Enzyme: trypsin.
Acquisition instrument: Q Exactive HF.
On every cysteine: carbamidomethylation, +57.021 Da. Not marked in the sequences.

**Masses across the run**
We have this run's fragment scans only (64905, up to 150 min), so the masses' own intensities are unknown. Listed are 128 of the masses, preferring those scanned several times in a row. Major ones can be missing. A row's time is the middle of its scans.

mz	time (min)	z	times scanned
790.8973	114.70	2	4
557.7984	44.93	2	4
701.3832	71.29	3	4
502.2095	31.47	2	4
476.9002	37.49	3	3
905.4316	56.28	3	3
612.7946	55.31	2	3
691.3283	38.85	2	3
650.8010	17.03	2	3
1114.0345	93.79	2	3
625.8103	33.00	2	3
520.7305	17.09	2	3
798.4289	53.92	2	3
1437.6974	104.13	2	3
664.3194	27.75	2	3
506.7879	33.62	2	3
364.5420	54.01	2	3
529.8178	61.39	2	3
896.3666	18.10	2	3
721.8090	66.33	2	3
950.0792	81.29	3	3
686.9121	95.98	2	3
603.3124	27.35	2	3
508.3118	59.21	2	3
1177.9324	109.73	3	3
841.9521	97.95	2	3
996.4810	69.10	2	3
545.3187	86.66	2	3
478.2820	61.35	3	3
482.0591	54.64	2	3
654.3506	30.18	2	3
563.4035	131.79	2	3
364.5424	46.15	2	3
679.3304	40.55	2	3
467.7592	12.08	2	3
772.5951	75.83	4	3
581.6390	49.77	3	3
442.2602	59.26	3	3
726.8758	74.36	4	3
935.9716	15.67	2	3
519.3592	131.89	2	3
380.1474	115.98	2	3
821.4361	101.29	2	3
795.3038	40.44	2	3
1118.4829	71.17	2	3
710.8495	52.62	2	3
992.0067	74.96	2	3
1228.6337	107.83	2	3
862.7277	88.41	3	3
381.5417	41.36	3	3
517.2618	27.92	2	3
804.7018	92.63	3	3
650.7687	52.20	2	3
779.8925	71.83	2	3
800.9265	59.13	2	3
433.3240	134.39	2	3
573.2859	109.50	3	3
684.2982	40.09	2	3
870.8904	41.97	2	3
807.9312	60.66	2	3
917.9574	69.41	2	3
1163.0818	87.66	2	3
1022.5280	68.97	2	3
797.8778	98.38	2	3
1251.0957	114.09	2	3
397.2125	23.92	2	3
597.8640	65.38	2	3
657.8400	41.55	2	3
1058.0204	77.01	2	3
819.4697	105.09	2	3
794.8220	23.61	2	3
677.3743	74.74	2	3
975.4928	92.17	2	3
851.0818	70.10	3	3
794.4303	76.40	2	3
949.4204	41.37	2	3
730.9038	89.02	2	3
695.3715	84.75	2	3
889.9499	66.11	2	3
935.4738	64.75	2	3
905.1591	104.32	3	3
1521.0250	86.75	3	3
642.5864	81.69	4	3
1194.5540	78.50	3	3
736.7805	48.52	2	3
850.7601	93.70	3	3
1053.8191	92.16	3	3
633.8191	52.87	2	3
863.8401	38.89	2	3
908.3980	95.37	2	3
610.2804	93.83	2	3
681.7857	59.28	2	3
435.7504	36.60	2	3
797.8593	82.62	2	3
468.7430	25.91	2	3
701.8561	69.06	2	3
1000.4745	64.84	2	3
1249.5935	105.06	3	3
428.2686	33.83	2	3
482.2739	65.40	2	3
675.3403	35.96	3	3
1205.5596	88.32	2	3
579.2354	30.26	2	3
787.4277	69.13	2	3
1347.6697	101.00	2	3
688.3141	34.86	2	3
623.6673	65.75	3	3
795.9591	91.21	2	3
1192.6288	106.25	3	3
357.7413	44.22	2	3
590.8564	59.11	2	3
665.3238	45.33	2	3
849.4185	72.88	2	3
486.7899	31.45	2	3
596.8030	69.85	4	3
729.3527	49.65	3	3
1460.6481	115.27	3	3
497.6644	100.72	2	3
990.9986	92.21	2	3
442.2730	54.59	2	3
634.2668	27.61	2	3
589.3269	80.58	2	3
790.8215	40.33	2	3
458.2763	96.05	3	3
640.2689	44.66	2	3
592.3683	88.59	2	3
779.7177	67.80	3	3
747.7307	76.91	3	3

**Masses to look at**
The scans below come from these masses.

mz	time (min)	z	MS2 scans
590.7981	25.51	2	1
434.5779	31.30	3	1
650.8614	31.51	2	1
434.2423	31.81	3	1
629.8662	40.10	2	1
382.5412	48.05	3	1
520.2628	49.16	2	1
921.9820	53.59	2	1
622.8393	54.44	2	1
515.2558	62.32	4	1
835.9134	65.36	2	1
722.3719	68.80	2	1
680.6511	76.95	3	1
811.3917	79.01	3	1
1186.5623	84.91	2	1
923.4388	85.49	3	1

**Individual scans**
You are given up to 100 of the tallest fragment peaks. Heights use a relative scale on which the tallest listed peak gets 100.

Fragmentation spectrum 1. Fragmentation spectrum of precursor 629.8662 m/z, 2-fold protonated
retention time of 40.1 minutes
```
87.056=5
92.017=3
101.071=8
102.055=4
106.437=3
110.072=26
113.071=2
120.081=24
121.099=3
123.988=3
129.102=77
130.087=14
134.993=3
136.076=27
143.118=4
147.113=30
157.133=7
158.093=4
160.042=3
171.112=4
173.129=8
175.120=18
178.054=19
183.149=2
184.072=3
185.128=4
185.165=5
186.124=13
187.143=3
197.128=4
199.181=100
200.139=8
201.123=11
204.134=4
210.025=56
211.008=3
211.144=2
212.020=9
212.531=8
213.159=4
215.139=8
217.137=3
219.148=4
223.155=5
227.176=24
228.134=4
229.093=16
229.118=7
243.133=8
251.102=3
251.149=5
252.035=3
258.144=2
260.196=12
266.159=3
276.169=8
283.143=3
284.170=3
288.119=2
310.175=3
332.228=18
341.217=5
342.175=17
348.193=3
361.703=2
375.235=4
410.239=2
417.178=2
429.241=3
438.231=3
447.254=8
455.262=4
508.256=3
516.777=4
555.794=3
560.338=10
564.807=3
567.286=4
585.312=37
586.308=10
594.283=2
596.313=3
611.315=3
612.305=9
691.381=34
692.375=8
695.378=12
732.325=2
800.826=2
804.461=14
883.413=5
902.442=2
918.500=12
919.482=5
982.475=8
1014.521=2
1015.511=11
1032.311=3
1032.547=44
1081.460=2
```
Fragment assignments: {"147.113": "y1", "332.228": "y3", "447.254": "y4", "560.338": "y5", "691.381": "y6", "804.461": "y7", "918.500": "y8", "1032.547": "y9", "516.777": "y9²⁺", "227.176": "b2", "341.217": "b3", "455.262": "b4", "129.102": "y1-H2O", "130.087": "y1-NH3", "429.241": "y4-H2O", "1015.511": "y9-NH3", "564.807": "y10-NH3²⁺", "438.231": "b4-NH3", "199.181": "a2", "342.175": "int. INN", "417.178": "int. MLDG", "87.056": "imm. N"}
Peptide call: LINNIMLDGKK, secure

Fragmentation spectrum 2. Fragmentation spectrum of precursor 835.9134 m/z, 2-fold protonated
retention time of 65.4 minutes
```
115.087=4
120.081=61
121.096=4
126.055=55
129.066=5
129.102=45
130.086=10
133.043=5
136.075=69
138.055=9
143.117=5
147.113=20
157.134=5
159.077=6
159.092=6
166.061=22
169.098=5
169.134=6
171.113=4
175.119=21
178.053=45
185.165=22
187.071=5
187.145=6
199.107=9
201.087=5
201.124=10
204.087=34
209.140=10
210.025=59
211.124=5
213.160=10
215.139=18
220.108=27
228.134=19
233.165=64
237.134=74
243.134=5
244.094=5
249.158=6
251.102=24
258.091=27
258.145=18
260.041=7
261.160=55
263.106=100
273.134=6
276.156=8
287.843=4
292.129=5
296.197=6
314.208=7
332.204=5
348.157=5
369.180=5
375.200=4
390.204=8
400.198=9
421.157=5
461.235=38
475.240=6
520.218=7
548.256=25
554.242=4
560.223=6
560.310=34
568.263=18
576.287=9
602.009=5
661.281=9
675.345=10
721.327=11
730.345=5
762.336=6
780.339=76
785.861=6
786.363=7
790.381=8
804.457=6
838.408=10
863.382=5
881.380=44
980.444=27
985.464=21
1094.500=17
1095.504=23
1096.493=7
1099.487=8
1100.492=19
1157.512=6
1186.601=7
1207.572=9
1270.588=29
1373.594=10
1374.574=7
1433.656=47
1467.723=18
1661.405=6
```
Fragment assignments: {"175.119": "y1", "560.310": "y5", "675.345": "y6", "985.464": "y8", "1100.492": "y9", "1270.588": "y11", "1433.656": "y12", "785.861": "y13²⁺", "237.134": "b2", "400.198": "b3", "209.140": "a2", "120.081": "imm. F", "136.075": "imm. Y", "786.363": "y13²⁺+i"}
Peptide call: VHYGLDYFDASINR at M+1, probable

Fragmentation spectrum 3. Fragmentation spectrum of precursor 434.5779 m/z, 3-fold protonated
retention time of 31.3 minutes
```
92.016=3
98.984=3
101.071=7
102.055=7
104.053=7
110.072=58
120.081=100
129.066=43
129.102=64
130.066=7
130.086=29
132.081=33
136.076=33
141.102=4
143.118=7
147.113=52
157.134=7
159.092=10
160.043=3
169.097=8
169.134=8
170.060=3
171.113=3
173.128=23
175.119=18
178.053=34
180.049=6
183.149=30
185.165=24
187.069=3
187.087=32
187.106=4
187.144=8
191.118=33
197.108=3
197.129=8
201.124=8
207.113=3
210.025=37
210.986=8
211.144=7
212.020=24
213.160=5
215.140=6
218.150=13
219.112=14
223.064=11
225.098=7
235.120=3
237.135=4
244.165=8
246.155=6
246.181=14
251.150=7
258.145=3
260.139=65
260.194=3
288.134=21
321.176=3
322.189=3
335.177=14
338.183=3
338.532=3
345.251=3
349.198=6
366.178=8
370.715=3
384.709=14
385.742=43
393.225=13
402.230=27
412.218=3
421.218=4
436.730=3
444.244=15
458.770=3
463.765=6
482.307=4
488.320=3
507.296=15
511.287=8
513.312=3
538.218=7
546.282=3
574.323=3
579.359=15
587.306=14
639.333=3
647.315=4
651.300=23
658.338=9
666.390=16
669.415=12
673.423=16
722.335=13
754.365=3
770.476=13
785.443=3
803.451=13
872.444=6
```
Fragment assignments: {"147.113": "y1", "246.181": "y2", "345.251": "y3", "173.128": "y3²⁺", "482.307": "y4", "579.359": "y5", "666.390": "y6", "803.451": "y7", "402.230": "y7²⁺", "458.770": "y8²⁺", "507.296": "y9²⁺", "338.532": "y9³⁺", "288.134": "b2", "129.102": "y1-H2O", "130.086": "y1-NH3", "785.443": "y7-H2O", "393.225": "y7-H2O²⁺", "260.139": "a2", "338.183": "int. LHS", "421.218": "int. SPHV", "110.072": "imm. H", "159.092": "imm. W"}
Peptide call: TWPLHSPHVVK at M+1, secure

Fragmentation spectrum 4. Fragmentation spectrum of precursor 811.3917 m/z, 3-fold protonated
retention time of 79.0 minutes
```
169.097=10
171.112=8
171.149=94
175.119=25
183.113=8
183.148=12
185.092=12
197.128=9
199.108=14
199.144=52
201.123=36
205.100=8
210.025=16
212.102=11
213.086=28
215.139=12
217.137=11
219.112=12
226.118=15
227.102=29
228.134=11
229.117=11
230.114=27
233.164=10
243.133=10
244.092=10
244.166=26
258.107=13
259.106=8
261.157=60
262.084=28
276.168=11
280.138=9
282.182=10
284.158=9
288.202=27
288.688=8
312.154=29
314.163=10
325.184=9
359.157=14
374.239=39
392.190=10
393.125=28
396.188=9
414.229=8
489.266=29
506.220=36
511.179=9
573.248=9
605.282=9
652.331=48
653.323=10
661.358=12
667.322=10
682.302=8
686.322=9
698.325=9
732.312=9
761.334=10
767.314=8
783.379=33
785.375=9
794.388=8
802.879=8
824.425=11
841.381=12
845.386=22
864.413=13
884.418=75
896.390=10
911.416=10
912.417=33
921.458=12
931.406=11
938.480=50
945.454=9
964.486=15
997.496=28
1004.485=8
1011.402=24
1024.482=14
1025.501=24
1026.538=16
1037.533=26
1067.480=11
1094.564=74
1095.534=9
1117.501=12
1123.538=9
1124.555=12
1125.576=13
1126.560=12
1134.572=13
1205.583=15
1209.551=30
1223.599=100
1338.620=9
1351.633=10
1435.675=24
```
Fragment assignments: {"261.157": "y2", "374.239": "y3", "489.266": "y4", "783.379": "y6", "392.190": "y6²⁺", "884.418": "y7", "997.496": "y8", "1126.560": "y9", "1223.599": "y10", "1338.620": "y11", "921.458": "y15²⁺", "1117.501": "y18²⁺", "199.144": "b2", "1209.551": "b10", "605.282": "b10²⁺", "1435.675": "b12", "1205.583": "y10-H2O", "282.182": "b3-H2O", "573.248": "b5-H2O", "171.149": "a2", "359.157": "int. KDD", "393.125": "int. TCM"}
Peptide call: VVTCMIFKDDPEITM[Oxidation]FDLNK, secure

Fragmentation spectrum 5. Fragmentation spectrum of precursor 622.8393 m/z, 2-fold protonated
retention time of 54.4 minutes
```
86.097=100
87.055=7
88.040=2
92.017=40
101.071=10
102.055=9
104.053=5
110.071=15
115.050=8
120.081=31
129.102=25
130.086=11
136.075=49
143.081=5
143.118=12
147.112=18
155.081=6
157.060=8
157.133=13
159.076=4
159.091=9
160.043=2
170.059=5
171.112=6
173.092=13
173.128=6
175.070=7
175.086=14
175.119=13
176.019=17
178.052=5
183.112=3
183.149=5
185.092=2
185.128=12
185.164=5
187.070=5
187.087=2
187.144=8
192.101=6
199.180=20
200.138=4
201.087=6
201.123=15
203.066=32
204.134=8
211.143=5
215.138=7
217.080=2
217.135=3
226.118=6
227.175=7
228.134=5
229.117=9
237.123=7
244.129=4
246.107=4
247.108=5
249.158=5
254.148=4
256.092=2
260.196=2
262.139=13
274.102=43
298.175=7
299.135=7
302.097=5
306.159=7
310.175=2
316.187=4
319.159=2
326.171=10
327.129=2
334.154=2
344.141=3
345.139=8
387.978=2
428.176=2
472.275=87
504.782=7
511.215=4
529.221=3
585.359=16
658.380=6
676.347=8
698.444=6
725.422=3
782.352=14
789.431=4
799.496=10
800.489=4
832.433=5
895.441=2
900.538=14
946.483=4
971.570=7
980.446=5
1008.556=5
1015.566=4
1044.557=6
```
Fragment assignments: {"147.112": "y1", "262.139": "y2", "472.275": "y4", "585.359": "y5", "698.444": "y6", "799.496": "y7", "900.538": "y8", "971.570": "y9", "203.066": "b2", "274.102": "b3", "345.139": "b4", "129.102": "y1-H2O", "130.086": "y1-NH3", "244.129": "y2-H2O", "256.092": "b3-H2O", "327.129": "b4-H2O", "428.176": "b5-H2O", "529.221": "b6-H2O", "175.070": "a2", "246.107": "a3", "298.175": "int. TTI-H2O", "316.187": "int. TTI", "326.171": "int. PLD", "86.097": "imm. L/I", "88.040": "imm. D"}
Peptide call: SDAATTIIPLDK, secure

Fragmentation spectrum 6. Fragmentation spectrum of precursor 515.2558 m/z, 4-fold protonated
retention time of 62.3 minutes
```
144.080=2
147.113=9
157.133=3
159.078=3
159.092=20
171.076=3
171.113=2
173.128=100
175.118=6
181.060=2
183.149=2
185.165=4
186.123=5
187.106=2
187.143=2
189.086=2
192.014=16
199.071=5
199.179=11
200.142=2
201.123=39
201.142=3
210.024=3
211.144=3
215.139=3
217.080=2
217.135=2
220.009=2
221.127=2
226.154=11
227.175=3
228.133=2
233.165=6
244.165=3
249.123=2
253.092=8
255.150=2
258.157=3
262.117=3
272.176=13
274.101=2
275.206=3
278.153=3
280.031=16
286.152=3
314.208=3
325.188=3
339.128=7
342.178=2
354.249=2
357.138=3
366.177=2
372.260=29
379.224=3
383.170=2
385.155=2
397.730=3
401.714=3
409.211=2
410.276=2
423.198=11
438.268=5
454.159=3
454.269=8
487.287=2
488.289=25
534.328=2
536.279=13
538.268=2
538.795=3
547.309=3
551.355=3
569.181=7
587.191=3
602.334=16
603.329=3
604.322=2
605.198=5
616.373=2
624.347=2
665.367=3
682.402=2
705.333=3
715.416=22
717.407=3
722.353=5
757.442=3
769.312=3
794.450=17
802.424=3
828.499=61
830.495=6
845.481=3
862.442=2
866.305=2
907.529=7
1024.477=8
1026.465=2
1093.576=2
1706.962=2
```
Fragment assignments: {"147.113": "y1", "275.206": "y2", "372.260": "y3", "487.287": "y4", "624.347": "y5", "794.450": "y7", "397.730": "y7²⁺", "907.529": "y8", "454.269": "y8²⁺", "547.309": "y9²⁺", "217.080": "b2", "274.101": "b3", "605.198": "b6", "866.305": "b8", "354.249": "y3-H2O", "538.795": "y9-NH3²⁺", "199.071": "b2-H2O", "357.138": "b4-H2O", "587.191": "b6-H2O", "189.086": "a2", "159.092": "imm. W"}
Peptide call: ESGTDDFNVWIGLHDPKK, secure

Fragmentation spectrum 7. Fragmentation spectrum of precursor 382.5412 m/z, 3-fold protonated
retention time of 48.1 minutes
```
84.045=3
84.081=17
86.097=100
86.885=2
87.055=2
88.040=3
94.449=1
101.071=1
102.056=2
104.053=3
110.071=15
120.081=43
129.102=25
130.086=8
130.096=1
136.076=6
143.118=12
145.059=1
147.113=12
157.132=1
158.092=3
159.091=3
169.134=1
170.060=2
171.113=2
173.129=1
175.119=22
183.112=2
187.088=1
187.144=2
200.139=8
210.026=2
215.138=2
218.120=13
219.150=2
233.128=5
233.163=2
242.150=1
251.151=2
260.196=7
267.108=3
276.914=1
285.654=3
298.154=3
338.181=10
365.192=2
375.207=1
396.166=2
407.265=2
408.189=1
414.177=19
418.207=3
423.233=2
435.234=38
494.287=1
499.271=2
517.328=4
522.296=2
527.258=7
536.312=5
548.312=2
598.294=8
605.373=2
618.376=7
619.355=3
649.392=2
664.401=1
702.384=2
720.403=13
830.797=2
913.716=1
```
Fragment assignments: {"175.119": "y1", "338.181": "y2", "435.234": "y3", "218.120": "y3²⁺", "548.312": "y4", "619.355": "y5", "414.177": "b3", "527.258": "b4", "598.294": "b5", "158.092": "y1-NH3", "418.207": "y3-NH3", "396.166": "b3-H2O", "251.151": "int. HI", "267.108": "int. EH", "84.045": "imm. E-H2O", "86.097": "imm. L/I", "102.056": "imm. E", "110.071": "imm. H", "120.081": "imm. F", "136.076": "imm. Y"}
Peptide call: FEHIALPYR, secure

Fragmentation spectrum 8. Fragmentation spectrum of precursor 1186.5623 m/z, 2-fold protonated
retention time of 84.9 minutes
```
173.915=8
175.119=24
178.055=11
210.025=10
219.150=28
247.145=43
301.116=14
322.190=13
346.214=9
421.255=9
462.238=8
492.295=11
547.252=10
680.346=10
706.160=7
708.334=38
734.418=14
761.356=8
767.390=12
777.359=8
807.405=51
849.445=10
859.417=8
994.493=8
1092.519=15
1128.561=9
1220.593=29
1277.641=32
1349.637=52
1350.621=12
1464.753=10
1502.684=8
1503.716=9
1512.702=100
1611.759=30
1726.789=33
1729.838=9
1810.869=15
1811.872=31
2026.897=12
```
Fragment assignments: {"175.119": "y1", "322.190": "y2", "421.255": "y3", "492.295": "y4", "734.418": "y6", "849.445": "y7", "1092.519": "y9", "1220.593": "y10", "1349.637": "y11", "1512.702": "y12", "1611.759": "y13", "1726.789": "y14", "2026.897": "y17", "247.145": "b2", "346.214": "b3", "761.356": "b7", "219.150": "a2", "301.116": "int. DGQ"}
Peptide call: VFVDGQDVYEQNEDELAVFR, secure

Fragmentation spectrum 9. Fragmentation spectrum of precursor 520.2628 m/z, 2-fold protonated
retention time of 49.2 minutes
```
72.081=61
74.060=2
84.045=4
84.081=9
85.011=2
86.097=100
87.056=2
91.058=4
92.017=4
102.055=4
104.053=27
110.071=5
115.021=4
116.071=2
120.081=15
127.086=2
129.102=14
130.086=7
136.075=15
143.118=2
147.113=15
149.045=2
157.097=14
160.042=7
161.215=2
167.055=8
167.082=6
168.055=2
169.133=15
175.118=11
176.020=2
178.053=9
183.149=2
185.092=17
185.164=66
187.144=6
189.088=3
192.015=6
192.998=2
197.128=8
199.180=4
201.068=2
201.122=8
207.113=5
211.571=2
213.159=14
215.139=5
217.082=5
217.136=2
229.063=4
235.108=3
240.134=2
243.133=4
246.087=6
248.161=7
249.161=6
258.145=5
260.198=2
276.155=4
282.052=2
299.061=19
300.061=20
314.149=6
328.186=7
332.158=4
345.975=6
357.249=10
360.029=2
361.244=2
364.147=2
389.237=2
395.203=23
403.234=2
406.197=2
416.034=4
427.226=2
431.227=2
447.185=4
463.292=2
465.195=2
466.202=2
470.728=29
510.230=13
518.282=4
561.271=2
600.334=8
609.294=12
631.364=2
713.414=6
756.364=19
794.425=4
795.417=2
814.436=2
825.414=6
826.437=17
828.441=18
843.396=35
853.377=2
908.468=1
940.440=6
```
Fragment assignments: {"147.113": "y1", "276.155": "y2", "389.237": "y3", "518.282": "y4", "631.364": "y5", "794.425": "y6", "908.468": "y7", "246.087": "b2", "129.102": "y1-H2O", "130.086": "y1-NH3", "258.145": "y2-H2O", "229.063": "b2-NH3", "406.197": "int. YLE", "84.045": "imm. E-H2O", "84.081": "imm. K-NH3", "86.097": "imm. L/I", "87.056": "imm. N", "102.055": "imm. E", "104.053": "imm. M", "136.075": "imm. Y"}
Peptide call: MNYLEIEK, secure

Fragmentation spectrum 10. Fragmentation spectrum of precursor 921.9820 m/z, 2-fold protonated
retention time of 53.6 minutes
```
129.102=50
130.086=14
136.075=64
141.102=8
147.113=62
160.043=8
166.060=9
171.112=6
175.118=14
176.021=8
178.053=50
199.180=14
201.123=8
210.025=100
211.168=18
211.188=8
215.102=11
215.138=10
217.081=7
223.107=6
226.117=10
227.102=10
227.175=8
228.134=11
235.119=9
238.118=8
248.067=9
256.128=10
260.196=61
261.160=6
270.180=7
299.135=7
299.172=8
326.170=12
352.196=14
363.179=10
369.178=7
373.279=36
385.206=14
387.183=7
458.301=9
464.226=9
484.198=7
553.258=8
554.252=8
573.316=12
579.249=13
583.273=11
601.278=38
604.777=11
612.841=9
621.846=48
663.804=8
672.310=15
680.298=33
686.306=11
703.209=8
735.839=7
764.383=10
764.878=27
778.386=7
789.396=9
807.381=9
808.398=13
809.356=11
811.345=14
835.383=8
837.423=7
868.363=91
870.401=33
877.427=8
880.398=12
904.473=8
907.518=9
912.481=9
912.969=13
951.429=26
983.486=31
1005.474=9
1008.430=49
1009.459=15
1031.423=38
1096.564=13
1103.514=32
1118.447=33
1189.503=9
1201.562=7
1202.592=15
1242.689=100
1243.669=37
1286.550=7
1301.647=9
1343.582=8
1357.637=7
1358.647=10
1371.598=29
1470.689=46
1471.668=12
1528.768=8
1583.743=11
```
Fragment assignments: {"147.113": "y1", "260.196": "y2", "373.279": "y3", "907.518": "y8", "573.316": "y10²⁺", "1242.689": "y11", "621.846": "y11²⁺", "171.112": "b2", "270.180": "b3", "385.206": "b4", "601.278": "b6", "835.383": "b8", "604.777": "b12²⁺", "1371.598": "b13", "686.306": "b13²⁺", "1470.689": "b14", "735.839": "b14²⁺", "1583.743": "b15", "129.102": "y1-H2O", "130.086": "y1-NH3", "612.841": "y11-H2O²⁺", "778.386": "y14-H2O²⁺", "583.273": "b6-H2O", "912.969": "prec-H2O²⁺", "136.075": "imm. Y"}
Peptide call: LGVDTDPHTNTGYVIIK, secure

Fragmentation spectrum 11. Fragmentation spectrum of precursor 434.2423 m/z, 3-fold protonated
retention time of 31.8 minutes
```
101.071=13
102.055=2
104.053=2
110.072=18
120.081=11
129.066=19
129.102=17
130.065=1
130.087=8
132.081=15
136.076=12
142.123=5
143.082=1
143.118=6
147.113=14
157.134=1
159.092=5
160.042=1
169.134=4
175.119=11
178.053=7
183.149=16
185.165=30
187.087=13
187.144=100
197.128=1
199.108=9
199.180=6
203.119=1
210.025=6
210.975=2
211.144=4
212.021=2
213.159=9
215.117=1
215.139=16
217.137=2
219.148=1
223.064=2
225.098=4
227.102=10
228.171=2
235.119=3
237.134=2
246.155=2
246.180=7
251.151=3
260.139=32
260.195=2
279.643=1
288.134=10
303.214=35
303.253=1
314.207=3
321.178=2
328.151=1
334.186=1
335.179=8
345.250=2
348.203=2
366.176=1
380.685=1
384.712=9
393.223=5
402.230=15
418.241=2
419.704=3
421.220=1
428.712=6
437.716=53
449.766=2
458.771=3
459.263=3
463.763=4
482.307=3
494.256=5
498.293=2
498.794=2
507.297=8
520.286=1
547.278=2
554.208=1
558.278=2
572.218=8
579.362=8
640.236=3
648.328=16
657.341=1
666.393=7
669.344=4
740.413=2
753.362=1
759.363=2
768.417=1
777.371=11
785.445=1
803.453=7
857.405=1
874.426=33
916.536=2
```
Fragment assignments: {"147.113": "y1", "246.180": "y2", "345.250": "y3", "482.307": "y4", "579.362": "y5", "666.393": "y6", "803.453": "y7", "402.230": "y7²⁺", "916.536": "y8", "458.771": "y8²⁺", "507.297": "y9²⁺", "288.134": "b2", "129.102": "y1-H2O", "130.087": "y1-NH3", "228.171": "y2-H2O", "785.445": "y7-H2O", "393.223": "y7-H2O²⁺", "449.766": "y8-H2O²⁺", "498.293": "y9-H2O²⁺", "260.139": "a2", "334.186": "int. PHV", "348.203": "int. PLH", "421.220": "int. SPHV", "669.344": "int. PLHSPH", "110.072": "imm. H", "159.092": "imm. W", "498.794": "y9-H2O²⁺+i"}
Peptide call: TWPLHSPHVVK, secure
Further peaks fit a co-eluting peptide: TIVLPETEDKR, 3+, precursor 434.24. Ions: y1 175.119, b2 215.139, y2 303.214, b3 314.207, y3 418.241, y5 648.328, y6 777.371, y7 874.426

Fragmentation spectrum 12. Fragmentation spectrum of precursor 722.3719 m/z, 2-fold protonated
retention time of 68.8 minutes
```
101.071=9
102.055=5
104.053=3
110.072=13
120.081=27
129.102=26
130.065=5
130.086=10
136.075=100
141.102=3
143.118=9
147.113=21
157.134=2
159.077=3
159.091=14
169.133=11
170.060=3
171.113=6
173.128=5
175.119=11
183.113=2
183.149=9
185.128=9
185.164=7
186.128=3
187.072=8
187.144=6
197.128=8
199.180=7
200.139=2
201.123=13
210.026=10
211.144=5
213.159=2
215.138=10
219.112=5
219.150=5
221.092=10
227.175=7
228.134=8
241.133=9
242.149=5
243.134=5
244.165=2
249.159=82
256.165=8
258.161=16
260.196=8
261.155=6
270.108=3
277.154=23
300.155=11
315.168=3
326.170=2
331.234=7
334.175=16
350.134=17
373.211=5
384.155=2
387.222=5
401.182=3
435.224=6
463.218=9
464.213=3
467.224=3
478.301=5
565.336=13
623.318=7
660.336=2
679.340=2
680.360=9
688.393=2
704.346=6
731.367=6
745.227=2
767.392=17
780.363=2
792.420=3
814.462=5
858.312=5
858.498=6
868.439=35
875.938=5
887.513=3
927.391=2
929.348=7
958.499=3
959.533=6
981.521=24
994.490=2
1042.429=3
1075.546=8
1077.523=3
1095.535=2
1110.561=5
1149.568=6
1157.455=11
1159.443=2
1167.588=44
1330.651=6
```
Fragment assignments: {"147.113": "y1", "260.196": "y2", "331.234": "y3", "478.301": "y4", "565.336": "y5", "680.360": "y6", "767.392": "y7", "868.439": "y8", "981.521": "y9", "1110.561": "y10", "1167.588": "y11", "1330.651": "y12", "277.154": "b2", "334.175": "b3", "463.218": "b4", "129.102": "y1-H2O", "130.086": "y1-NH3", "1149.568": "y11-H2O", "249.159": "a2", "435.224": "a4", "157.134": "int. AL-CO", "159.077": "int. GE-CO", "185.128": "int. AL", "187.072": "int. GE", "187.144": "int. LT-CO", "197.128": "int. LT-H2O", "215.138": "int. LT", "219.112": "int. FA", "221.092": "int. YG", "243.134": "int. EL", "300.155": "int. GEL", "350.134": "int. YGE", "102.055": "imm. E", "120.081": "imm. F", "136.075": "imm. Y"}
Peptide call: LYGELTSDSFALK, secure

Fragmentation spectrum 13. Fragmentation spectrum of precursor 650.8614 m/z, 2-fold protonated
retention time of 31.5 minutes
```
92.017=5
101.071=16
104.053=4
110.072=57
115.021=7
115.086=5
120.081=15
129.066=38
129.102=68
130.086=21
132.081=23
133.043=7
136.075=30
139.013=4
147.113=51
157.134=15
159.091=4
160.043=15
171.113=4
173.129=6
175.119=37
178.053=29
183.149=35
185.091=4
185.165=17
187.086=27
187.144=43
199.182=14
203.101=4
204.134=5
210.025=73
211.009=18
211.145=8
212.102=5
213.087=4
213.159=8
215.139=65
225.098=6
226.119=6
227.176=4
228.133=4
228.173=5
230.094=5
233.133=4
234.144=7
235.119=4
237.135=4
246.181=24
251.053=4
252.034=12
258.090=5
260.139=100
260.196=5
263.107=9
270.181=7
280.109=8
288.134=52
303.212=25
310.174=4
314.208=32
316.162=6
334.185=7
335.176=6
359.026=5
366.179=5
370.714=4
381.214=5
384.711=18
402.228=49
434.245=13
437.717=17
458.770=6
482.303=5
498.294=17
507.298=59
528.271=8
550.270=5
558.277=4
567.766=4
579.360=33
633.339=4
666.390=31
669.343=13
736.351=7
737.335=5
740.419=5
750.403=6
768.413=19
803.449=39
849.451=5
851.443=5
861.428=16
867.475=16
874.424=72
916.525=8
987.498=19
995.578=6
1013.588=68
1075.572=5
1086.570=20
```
Same neutral mass as scan 11, in a different charge state and at about the same time. Recurring here: scan 11's y4, y5, y6, y7, y7²⁺, y8, y8²⁺ and y9²⁺.
Fragment assignments: {"147.113": "y1", "246.181": "y2", "482.303": "y4", "579.360": "y5", "666.390": "y6", "803.449": "y7", "402.228": "y7²⁺", "916.525": "y8", "458.770": "y8²⁺", "1013.588": "y9", "507.298": "y9²⁺", "288.134": "b2", "528.271": "b9²⁺", "129.102": "y1-H2O", "130.086": "y1-NH3", "995.578": "y9-H2O", "498.294": "y9-H2O²⁺", "260.139": "a2", "334.185": "int. PHV", "669.343": "int. PLHSPH", "110.072": "imm. H", "159.091": "imm. W"}
Peptide call: TWPLHSPHVVK, secure

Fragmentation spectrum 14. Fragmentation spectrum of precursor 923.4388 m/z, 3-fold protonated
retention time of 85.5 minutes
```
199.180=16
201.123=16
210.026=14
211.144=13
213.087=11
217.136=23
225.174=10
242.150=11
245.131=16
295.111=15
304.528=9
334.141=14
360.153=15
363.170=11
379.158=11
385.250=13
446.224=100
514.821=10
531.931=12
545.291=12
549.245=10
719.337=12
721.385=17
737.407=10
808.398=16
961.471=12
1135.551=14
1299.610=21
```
Fragment assignments: no ion series assigned
Peptide call: none found

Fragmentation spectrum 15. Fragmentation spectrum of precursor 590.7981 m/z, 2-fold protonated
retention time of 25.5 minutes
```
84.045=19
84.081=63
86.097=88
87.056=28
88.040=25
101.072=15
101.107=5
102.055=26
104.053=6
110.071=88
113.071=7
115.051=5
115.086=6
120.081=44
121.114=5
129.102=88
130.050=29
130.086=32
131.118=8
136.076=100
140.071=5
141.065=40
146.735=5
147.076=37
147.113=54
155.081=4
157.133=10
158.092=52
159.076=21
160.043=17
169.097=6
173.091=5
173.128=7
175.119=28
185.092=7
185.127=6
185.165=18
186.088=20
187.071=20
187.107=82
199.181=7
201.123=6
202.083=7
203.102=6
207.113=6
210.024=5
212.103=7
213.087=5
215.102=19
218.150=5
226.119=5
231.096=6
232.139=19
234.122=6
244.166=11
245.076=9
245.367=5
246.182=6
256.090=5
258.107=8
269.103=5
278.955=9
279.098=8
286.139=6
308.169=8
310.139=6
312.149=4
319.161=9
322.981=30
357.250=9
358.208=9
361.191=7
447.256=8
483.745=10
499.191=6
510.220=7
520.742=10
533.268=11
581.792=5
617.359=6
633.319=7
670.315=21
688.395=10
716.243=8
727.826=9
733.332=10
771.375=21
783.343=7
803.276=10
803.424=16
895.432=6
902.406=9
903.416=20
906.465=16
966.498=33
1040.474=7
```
Fragment assignments: {"147.113": "y1", "319.161": "y3", "447.256": "y4", "617.359": "y6", "688.395": "y7", "803.424": "y8", "966.498": "y9", "483.745": "y9²⁺", "215.102": "b2", "129.102": "y1-H2O", "130.086": "y1-NH3", "88.040": "a1", "187.107": "a2", "581.792": "prec-H2O²⁺", "258.107": "int. DAA", "84.081": "imm. K-NH3", "101.107": "imm. K", "136.076": "imm. Y"}
Peptide call: DVYDAAVKGDK, secure

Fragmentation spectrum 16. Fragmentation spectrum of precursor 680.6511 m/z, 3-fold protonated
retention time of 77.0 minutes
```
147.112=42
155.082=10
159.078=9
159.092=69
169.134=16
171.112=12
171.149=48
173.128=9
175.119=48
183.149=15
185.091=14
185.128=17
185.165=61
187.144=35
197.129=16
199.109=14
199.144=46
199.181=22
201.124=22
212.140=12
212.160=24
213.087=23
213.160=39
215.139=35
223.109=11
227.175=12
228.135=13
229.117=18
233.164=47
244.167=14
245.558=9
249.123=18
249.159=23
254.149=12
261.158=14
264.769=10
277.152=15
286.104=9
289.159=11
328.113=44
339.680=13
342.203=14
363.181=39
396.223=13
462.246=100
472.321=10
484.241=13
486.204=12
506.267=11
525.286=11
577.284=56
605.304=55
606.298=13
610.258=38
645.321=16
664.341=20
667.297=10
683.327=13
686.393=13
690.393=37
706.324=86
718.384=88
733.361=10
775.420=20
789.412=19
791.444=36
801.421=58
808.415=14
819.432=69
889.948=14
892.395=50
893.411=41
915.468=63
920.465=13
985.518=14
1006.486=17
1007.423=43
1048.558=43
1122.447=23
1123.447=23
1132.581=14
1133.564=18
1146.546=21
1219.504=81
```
Fragment assignments: {"175.119": "y1", "363.181": "y3", "462.246": "y4", "577.284": "y5", "706.324": "y6", "892.395": "y7", "1007.423": "y8", "1122.447": "y9", "1219.504": "y10", "610.258": "y10²⁺", "605.304": "b5", "718.384": "b6", "819.432": "b7", "1146.546": "b10", "801.421": "b7-H2O", "690.393": "a6", "791.444": "a7", "328.113": "int. PDD", "159.092": "imm. W", "1123.447": "y9+i"}
Peptide call: GRDYLLTPDDWEDVGMR at M+2, secure

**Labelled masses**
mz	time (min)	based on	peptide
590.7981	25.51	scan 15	DVYDAAVKGDK
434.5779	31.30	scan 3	TWPLHSPHVVK at M+1
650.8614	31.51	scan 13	TWPLHSPHVVK
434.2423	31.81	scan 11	TWPLHSPHVVK
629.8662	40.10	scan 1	LINNIMLDGKK
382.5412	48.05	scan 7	FEHIALPYR
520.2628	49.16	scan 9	MNYLEIEK
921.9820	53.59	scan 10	LGVDTDPHTNTGYVIIK
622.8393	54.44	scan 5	SDAATTIIPLDK
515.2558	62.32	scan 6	ESGTDDFNVWIGLHDPKK
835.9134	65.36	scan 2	VHYGLDYFDASINR at M+1
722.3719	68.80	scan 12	LYGELTSDSFALK
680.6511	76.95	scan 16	GRDYLLTPDDWEDVGMR at M+2
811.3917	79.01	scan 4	VVTCMIFKDDPEITM[Oxidation]FDLNK
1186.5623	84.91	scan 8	VFVDGQDVYEQNEDELAVFR
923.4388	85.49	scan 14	unknown